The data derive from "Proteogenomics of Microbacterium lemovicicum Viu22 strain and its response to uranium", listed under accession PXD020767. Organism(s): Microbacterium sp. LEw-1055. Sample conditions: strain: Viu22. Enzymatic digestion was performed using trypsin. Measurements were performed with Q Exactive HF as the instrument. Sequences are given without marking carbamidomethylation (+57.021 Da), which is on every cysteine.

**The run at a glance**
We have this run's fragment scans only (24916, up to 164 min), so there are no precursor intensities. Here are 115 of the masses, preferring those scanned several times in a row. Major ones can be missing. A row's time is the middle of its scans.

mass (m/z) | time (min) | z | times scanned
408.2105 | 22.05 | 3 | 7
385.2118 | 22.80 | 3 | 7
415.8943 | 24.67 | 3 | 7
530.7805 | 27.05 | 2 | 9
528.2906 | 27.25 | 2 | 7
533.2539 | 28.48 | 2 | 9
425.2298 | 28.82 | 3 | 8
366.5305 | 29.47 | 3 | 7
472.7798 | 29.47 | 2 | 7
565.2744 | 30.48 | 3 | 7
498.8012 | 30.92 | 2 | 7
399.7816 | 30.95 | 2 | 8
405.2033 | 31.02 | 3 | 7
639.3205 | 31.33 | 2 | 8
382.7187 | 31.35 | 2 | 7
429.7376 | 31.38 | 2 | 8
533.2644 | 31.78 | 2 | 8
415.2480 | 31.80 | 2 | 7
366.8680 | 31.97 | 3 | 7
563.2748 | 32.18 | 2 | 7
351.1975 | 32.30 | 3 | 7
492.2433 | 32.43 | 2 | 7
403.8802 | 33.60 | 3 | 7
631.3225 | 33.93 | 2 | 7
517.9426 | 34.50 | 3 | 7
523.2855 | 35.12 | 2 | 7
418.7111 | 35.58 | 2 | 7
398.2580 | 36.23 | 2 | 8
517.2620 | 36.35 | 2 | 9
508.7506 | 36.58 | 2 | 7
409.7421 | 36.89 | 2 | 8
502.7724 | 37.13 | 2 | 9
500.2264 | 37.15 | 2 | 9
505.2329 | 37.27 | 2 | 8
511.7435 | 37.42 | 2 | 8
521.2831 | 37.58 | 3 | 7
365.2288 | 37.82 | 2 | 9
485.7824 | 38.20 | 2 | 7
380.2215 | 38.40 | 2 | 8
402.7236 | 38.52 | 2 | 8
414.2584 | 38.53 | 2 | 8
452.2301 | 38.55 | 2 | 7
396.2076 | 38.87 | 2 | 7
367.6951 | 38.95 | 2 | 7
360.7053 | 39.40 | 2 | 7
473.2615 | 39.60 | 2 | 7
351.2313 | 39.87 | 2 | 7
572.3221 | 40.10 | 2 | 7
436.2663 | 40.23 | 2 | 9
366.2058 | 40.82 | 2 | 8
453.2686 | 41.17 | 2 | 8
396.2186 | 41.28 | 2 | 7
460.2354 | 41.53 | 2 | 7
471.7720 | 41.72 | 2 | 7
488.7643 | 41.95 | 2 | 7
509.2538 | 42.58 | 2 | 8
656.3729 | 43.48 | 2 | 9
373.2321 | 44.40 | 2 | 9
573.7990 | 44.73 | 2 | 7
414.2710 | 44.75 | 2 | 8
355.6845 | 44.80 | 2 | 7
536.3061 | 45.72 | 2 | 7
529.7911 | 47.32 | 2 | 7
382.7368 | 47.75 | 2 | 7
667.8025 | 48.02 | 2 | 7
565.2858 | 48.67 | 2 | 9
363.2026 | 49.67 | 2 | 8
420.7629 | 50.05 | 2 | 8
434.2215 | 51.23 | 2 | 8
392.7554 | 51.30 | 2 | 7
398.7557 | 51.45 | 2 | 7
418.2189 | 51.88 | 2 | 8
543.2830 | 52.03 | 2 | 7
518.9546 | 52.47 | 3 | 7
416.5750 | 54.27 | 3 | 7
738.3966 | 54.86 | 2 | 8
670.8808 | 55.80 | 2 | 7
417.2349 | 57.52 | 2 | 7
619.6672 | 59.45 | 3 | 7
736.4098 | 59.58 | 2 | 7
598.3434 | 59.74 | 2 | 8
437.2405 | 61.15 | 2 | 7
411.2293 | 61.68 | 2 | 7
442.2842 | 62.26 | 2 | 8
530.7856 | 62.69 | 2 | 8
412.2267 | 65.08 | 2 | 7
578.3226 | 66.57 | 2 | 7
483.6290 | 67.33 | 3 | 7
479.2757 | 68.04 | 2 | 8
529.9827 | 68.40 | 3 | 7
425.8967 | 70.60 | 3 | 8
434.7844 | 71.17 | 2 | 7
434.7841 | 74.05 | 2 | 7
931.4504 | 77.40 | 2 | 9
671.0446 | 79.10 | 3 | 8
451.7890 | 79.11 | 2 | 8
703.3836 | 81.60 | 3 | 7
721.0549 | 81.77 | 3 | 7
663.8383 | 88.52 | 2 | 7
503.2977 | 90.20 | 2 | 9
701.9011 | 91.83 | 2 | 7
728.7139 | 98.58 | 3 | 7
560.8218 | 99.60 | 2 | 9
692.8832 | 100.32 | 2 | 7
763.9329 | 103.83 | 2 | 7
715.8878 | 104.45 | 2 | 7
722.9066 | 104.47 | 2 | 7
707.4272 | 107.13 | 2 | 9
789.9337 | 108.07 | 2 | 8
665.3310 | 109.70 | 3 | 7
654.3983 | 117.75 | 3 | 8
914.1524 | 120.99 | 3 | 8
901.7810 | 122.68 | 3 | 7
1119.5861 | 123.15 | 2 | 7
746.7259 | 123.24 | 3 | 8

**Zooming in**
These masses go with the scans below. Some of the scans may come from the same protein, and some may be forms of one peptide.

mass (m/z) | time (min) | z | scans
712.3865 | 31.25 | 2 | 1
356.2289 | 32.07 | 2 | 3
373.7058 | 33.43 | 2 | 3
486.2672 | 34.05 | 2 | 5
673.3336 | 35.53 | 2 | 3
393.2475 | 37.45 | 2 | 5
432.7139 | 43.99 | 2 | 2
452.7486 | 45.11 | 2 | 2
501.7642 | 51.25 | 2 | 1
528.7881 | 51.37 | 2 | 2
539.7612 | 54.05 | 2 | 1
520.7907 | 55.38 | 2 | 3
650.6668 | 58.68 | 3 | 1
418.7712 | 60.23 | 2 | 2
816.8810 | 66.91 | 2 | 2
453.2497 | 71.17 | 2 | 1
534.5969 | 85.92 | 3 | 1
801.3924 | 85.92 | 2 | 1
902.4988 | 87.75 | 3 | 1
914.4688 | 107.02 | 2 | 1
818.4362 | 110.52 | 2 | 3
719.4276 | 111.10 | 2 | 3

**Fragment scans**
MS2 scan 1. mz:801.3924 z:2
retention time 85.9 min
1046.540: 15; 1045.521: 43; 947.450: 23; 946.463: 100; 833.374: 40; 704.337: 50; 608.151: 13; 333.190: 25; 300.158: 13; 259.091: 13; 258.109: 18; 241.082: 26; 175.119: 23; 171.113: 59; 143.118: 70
Likeliest peptide: GLEEQVIEAANDASR, 0.99
Annotated peaks: 143.118 [a2+] | 171.113 [b2+] | 175.119 [y1+] | 241.082 [int EE-H2O] | 258.109 [int EQ] | 259.091 [int EE] | 300.158 [b3+] | 333.190 [y3+] | 704.337 [y7+] | 833.374 [y8+] | 946.463 [y9+] | 1045.521 [y10+]

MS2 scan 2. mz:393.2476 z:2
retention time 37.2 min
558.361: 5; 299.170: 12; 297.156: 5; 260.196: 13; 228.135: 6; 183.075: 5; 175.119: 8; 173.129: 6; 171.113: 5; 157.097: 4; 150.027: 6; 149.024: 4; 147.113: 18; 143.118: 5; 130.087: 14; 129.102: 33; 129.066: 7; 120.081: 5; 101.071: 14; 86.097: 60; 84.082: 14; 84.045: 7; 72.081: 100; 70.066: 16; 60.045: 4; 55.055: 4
Likeliest peptide: AGVAVQLK, 0.99
From: Succinyl-diaminopimelate desuccinylase (MTE01_20880, A0A4Y3QNA4, Microbacterium testaceum)
Annotated peaks: 72.081 [immonium V] | 84.045 [immonium Q-NH3] | 84.082 [immonium K-NH3] | 86.097 [immonium L/I] | 101.071 [a2+] | 129.066 [b2+] | 129.102 [y1-H2O+] | 130.087 [y1-NH3+] | 143.118 [int VA-CO] | 147.113 [y1+] | 157.097 [int GV] | 171.113 [int VA] | 228.135 [b3+] | 260.196 [y2+] | 299.170 [b4+] | 558.361 [y5+]

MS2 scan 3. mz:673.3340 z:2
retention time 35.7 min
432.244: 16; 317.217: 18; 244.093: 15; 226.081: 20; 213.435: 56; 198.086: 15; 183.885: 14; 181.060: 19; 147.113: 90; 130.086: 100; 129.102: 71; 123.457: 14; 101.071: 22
Likeliest peptide: QDADDQLKDAVK, 0.90
Annotated peaks: 101.071 [a1+] | 129.102 [y1-H2O+] | 130.086 [y1-NH3+] | 147.113 [y1+] | 226.081 [b2-H2O+] | 244.093 [b2+] | 317.217 [y3+] | 432.244 [y4+]

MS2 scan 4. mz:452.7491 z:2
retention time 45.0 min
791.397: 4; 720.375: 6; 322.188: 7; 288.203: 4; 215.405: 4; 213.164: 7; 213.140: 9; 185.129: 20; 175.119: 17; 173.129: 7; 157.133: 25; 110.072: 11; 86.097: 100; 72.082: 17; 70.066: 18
Likeliest peptide: LAATPEFR, 0.98
Annotated peaks: 70.066 [immonium P] | 86.097 [immonium L/I] | 157.133 [a2+] | 175.119 [y1+] | 185.129 [b2+] | 322.188 [y2+] | 720.375 [y6+] | 791.397 [y7+]

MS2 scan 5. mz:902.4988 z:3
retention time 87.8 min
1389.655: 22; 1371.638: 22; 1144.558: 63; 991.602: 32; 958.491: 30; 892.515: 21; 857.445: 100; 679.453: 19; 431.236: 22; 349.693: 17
Likeliest peptide: APASVKPGALVIVLSGTGETPETVQAGR, 0.90
Annotated peaks: 431.236 [y4+] | 857.445 [y8+] | 892.515 [b10+] | 958.491 [y9+] | 991.602 [b11+] | 1144.558 [y11+] | 1371.638 [y14-H2O+] | 1389.655 [y14+]

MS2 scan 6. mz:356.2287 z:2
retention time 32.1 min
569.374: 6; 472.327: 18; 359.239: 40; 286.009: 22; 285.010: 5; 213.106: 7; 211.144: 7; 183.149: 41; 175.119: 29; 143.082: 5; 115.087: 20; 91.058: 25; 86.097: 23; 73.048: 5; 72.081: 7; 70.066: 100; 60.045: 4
Likeliest peptide: AAPILAR, 0.95
From: Succinyl-diaminopimelate desuccinylase (MTE01_20880, A0A4Y3QNA4, Microbacterium testaceum)
Annotated peaks: 70.066 [immonium P] | 86.097 [immonium L/I] | 115.087 [a2+] | 143.082 [b2+] | 175.119 [y1+] | 183.149 [int PI-CO] | 211.144 [int PI] | 359.239 [y3+] | 472.327 [y4+] | 569.374 [y5+]

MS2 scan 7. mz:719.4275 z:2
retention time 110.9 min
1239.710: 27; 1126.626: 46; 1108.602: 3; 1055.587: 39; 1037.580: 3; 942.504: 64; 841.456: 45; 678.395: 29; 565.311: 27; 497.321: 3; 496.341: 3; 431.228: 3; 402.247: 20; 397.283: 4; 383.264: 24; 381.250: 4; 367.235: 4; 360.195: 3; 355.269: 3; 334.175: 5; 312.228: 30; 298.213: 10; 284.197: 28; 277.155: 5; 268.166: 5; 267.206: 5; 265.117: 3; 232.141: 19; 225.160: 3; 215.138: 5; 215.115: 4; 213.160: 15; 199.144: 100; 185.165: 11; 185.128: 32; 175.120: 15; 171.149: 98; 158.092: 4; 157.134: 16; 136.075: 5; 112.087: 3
Likeliest peptide: VVIALTYIYGIGR, 0.99
Annotated peaks: 112.087 [immonium R-NH3] | 136.075 [immonium Y] | 157.134 [int IA-CO] | 158.092 [y1-NH3+] | 171.149 [a2+] | 175.120 [y1+] | 185.128 [int IA] | 185.165 [int VI-CO] | 199.144 [b2+] | 213.160 [int VI] | 215.115 [y2-NH3+] | 215.138 [int LT] | 232.141 [y2+] | 265.117 [int TY] | 277.155 [int YI] | 284.197 [int VIA] | 298.213 [int IAL] | 312.228 [b3+] | 334.175 [int IYG] | 355.269 [a4+] | 383.264 [b4+] | 397.283 [int VIAL] | 402.247 [y4+] | 565.311 [y5+] | 678.395 [y6+] | 841.456 [y7+] | 942.504 [y8+] | 1037.580 [y9-H2O+] | 1055.587 [y9+] | 1126.626 [y10+] | 1239.710 [y11+]

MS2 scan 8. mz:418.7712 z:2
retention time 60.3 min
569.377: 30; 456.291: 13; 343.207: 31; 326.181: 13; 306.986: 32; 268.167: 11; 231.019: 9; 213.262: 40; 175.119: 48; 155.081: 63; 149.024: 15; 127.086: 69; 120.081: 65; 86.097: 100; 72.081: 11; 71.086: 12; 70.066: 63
Likeliest peptide: GPLLLPAR, 0.99
Annotated peaks: 70.066 [immonium P] | 86.097 [immonium L/I] | 127.086 [a2+] | 155.081 [b2+] | 175.119 [y1+] | 268.167 [b3+] | 326.181 [y3-NH3+] | 343.207 [y3+] | 456.291 [y4+] | 569.377 [y5+]

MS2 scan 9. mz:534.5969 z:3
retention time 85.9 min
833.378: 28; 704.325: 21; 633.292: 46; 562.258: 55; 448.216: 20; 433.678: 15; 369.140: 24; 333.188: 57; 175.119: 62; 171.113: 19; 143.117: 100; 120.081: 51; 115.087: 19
Same neutral mass as scan 1, in a different charge state and at about the same time. Shared peaks include that scan's b2+, y1+, y3+, y7+ and y8+.
Likeliest peptide: GLEEQVIEAANDASR, 0.99
Annotated peaks: 143.117 [a2+] | 171.113 [b2+] | 175.119 [y1+] | 333.188 [y3+] | 448.216 [y4+] | 562.258 [y5+] | 633.292 [y6+] | 704.325 [y7+] | 833.378 [y8+]

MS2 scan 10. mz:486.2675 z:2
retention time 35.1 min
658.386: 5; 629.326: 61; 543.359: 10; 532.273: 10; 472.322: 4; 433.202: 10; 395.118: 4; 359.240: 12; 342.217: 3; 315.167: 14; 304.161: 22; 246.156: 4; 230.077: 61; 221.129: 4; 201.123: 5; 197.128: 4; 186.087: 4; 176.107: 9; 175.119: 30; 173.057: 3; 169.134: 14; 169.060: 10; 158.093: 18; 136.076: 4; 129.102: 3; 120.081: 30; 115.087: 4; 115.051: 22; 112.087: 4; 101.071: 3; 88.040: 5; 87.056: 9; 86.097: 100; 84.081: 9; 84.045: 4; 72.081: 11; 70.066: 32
Likeliest peptide: ANQDAILAR, 0.99
Annotated peaks: 84.045 [immonium Q-NH3] | 86.097 [immonium L/I] | 87.056 [immonium N] | 88.040 [immonium D] | 101.071 [immonium Q] | 112.087 [immonium R-NH3] | 158.093 [a2+] | 169.060 [b2-NH3+] | 175.119 [y1+] | 186.087 [b2+] | 246.156 [y2+] | 359.240 [y3+] | 472.322 [y4+] | 543.359 [y5+] | 658.386 [y6+]
Probably co-isolated: GGDLPVEER (2+, m/z 486.24): 115.051 [b2+] | 230.077 [b3+] | 304.161 [y2+] | 433.202 [y3+] | 532.273 [y4+] | 629.326 [y5+]

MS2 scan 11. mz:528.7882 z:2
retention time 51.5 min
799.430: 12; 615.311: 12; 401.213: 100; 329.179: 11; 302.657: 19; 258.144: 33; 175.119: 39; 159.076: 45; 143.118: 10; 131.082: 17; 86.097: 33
Likeliest peptide: SAVALVDPER, 0.99
From: Transcription-repair-coupling factor (mfd, A0A4Y3QJ54, Microbacterium testaceum)
Annotated peaks: 86.097 [immonium L/I] | 131.082 [a2+] | 159.076 [b2+] | 175.119 [y1+] | 258.144 [b3+] | 329.179 [b4+] | 401.213 [y3+] | 615.311 [y5+] | 799.430 [y7+]

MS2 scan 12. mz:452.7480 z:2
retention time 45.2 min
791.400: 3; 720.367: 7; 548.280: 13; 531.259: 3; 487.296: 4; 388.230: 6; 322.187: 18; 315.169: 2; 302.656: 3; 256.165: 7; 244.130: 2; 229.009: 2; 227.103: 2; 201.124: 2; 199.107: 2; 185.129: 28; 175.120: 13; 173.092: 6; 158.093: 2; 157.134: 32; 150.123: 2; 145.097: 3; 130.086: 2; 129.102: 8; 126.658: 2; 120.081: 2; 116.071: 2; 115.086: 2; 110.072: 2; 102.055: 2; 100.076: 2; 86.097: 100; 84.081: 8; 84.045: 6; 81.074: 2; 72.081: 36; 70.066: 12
Same precursor as scan 4 and at about the same time. The peaks in common include scan 4's b2+, y1+, y2+, y6+ and y7+.
Likeliest peptide: LAATPEFR, 0.99
Annotated peaks: 70.066 [immonium P] | 84.045 [immonium E-H2O] | 86.097 [immonium L/I] | 102.055 [immonium E] | 120.081 [immonium F] | 145.097 [int AT-CO] | 157.134 [a2+] | 158.093 [y1-NH3+] | 173.092 [int AT] | 175.120 [y1+] | 185.129 [b2+] | 199.107 [int TP] | 227.103 [int PE] | 244.130 [int AAT] | 256.165 [b3+] | 322.187 [y2+] | 531.259 [y4-NH3+] | 548.280 [y4+] | 720.367 [y6+] | 791.400 [y7+]

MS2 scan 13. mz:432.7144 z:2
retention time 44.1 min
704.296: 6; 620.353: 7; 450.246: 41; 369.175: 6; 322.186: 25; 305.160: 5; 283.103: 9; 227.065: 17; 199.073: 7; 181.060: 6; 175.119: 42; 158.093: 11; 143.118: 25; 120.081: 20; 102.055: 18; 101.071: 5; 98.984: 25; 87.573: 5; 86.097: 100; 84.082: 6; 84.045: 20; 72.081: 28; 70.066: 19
Likeliest peptide: EDGIQFR, 0.98
Annotated peaks: 84.045 [immonium E-H2O] | 86.097 [immonium L/I] | 101.071 [immonium Q] | 102.055 [a1+] | 120.081 [immonium F] | 158.093 [y1-NH3+] | 175.119 [y1+] | 227.065 [b2-H2O+] | 305.160 [y2-NH3+] | 322.186 [y2+] | 450.246 [y3+] | 620.353 [y5+]

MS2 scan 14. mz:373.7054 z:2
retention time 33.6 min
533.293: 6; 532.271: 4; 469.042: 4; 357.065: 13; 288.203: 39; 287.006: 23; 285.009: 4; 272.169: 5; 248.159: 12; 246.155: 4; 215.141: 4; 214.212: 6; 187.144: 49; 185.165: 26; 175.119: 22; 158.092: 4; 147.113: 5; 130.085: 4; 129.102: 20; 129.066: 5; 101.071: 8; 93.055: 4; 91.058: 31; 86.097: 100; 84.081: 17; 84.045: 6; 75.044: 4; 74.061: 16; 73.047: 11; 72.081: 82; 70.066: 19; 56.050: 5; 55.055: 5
Likeliest peptide: no reliable match

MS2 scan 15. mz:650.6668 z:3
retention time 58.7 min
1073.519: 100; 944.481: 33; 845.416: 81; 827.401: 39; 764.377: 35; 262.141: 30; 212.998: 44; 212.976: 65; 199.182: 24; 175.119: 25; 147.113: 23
Likeliest peptide: LLDRDMTVELSDTAKDK, 0.90
Annotated peaks: 147.113 [y1+] | 199.182 [a2+] | 262.141 [y2+] | 764.377 [y7+] | 827.401 [b7-H2O+] | 845.416 [b7+] | 944.481 [b8+] | 1073.519 [b9+]

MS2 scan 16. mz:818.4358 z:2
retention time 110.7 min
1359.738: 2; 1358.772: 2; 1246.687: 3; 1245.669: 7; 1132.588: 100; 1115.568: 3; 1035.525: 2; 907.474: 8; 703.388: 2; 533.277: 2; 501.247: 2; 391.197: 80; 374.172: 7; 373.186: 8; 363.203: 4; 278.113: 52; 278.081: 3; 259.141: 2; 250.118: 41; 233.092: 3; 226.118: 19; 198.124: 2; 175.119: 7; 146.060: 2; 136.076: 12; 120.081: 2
Likeliest peptide: NYLIPQGFAVAWTR, 0.99
Annotated peaks: 120.081 [immonium F] | 136.076 [immonium Y] | 175.119 [y1+] | 198.124 [int PQ-CO] | 226.118 [int PQ] | 250.118 [a2+] | 259.141 [y2-NH3+] | 278.113 [b2+] | 363.203 [a3+] | 373.186 [b3-H2O+] | 374.172 [b3-NH3+] | 391.197 [b3+] | 501.247 [int PQGFA] | 533.277 [y4+] | 703.388 [y6+] | 907.474 [y8+] | 1035.525 [y9+] | 1115.568 [y10-NH3+] | 1132.588 [y10+] | 1245.669 [y11+] | 1358.772 [y12+]

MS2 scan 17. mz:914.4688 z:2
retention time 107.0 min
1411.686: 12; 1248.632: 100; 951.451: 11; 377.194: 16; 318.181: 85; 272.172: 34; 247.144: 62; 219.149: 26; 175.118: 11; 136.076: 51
Likeliest peptide: VFAVYPSLTGSITDAMR, 0.90
Annotated peaks: 136.076 [immonium Y] | 175.118 [y1+] | 219.149 [a2+] | 247.144 [b2+] | 318.181 [b3+] | 377.194 [y3+] | 951.451 [y9+] | 1248.632 [y12+] | 1411.686 [y13+]

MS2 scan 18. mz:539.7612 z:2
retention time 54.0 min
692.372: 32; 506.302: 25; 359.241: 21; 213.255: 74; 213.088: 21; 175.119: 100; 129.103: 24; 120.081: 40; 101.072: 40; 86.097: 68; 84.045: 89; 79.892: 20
Likeliest peptide: EEQDAFALR, 0.99
Annotated peaks: 84.045 [immonium E-H2O] | 86.097 [immonium L/I] | 101.072 [immonium Q] | 120.081 [immonium F] | 175.119 [y1+] | 359.241 [y3+] | 506.302 [y4+] | 692.372 [y6+]

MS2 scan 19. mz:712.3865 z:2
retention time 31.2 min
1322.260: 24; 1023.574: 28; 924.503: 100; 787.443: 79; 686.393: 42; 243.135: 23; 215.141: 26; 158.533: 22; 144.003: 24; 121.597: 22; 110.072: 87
Likeliest peptide: LEGTVHTAAQQIR, 0.90
Annotated peaks: 110.072 [immonium H] | 215.141 [a2+] | 243.135 [b2+] | 686.393 [y6+] | 787.443 [y7+] | 924.503 [y8+] | 1023.574 [y9+]

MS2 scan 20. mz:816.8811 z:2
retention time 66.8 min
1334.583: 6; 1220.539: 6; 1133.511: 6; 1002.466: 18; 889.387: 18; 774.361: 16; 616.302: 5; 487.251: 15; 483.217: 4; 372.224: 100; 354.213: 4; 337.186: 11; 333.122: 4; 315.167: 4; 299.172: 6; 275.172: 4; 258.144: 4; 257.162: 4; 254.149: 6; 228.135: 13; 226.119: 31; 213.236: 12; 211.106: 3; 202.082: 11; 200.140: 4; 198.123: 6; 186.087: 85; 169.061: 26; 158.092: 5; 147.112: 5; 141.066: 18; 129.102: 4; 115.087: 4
Likeliest peptide: ANINSMLDSAEDPQK, 0.99
Annotated peaks: 129.102 [y1-H2O+] | 147.112 [y1+] | 158.092 [a2+] | 169.061 [b2-NH3+] | 186.087 [b2+] | 198.123 [int PQ-CO] | 200.140 [int NI-CO] | 202.082 [int NS] | 226.119 [int PQ] | 228.135 [int NI] | 257.162 [y2-H2O+] | 258.144 [y2-NH3+] | 275.172 [y2+] | 299.172 [b3+] | 315.167 [int INS] | 333.122 [int NSM] | 354.213 [y3-H2O+] | 372.224 [y3+] | 483.217 [b5-NH3+] | 487.251 [y4+] | 616.302 [y5+] | 774.361 [y7+] | 889.387 [y8+] | 1002.466 [y9+] | 1133.511 [y10+] | 1220.539 [y11+] | 1334.583 [y12+]

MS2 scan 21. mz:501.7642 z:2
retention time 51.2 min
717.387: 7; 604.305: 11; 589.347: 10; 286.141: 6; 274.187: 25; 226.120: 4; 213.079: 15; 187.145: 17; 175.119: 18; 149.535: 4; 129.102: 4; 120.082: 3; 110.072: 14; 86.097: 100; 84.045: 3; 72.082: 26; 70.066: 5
Likeliest peptide: DGIINTDVR, 0.99
Annotated peaks: 72.082 [immonium V] | 86.097 [immonium L/I] | 175.119 [y1+] | 274.187 [y2+] | 286.141 [b3+] | 604.305 [y5+] | 717.387 [y6+]

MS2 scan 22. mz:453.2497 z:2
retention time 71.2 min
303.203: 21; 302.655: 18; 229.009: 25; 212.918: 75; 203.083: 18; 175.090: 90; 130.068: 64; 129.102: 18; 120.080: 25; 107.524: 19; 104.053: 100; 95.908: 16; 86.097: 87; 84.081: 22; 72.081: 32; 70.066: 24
Likeliest peptide: MALTWGVK, 0.85; else other, 0.15
Annotated peaks: 72.081 [immonium V] | 84.081 [immonium K-NH3] | 86.097 [immonium L/I] | 104.053 [immonium M] | 129.102 [y1-H2O+] | 175.090 [a2+] | 203.083 [b2+] | 303.203 [y3+]

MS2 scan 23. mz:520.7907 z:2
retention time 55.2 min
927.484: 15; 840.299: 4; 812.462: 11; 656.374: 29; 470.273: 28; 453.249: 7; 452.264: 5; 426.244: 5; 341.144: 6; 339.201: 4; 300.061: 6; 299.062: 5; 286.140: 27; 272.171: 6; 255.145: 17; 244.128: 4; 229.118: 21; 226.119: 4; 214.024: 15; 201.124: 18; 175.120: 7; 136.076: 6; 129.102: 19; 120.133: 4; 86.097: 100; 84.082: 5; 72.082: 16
Likeliest peptide: IDGVSVPTPR, 0.99
Annotated peaks: 72.082 [immonium V] | 86.097 [immonium L/I] | 175.120 [y1+] | 201.124 [a2+] | 226.119 [int GVS-H2O] | 229.118 [b2+] | 244.128 [int GVS] | 255.145 [y2-NH3+] | 272.171 [y2+] | 286.140 [b3+] | 452.264 [y4-H2O+] | 453.249 [y4-NH3+] | 470.273 [y4+] | 656.374 [y6+] | 812.462 [y8+] | 927.484 [y9+]

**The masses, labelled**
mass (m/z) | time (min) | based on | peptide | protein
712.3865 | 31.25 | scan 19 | LEGTVHTAAQQIR | -
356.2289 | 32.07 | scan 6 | AAPILAR | Succinyl-diaminopimelate desuccinylase (A0A4Y3QNA4)
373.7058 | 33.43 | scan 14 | no label | -
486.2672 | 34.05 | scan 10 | ANQDAILAR | -
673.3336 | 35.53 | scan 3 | QDADDQLKDAVK | -
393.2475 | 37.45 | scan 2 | AGVAVQLK | Succinyl-diaminopimelate desuccinylase (A0A4Y3QNA4)
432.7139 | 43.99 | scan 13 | EDGIQFR | -
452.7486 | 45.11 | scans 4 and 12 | LAATPEFR | -
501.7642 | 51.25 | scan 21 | DGIINTDVR | -
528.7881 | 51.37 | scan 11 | SAVALVDPER | mfd
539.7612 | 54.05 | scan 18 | EEQDAFALR | -
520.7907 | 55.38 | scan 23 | IDGVSVPTPR | -
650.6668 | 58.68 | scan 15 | LLDRDMTVELSDTAKDK | -
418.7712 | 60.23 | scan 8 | GPLLLPAR | -
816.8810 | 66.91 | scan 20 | ANINSMLDSAEDPQK | -
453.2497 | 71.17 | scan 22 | MALTWGVK | -
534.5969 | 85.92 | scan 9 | GLEEQVIEAANDASR | -
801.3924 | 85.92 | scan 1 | GLEEQVIEAANDASR | -
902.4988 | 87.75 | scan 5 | APASVKPGALVIVLSGTGETPETVQAGR | -
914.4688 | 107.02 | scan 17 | VFAVYPSLTGSITDAMR | -
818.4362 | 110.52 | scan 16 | NYLIPQGFAVAWTR | -
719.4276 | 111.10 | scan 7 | VVIALTYIYGIGR | -

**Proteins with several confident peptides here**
- Scans 2 and 6: 2 peptides of Succinyl-diaminopimelate desuccinylase (MTE01_20880, A0A4Y3QNA4, Microbacterium testaceum). These scans cover residues 103-110 and 199-205 of its 358 residues.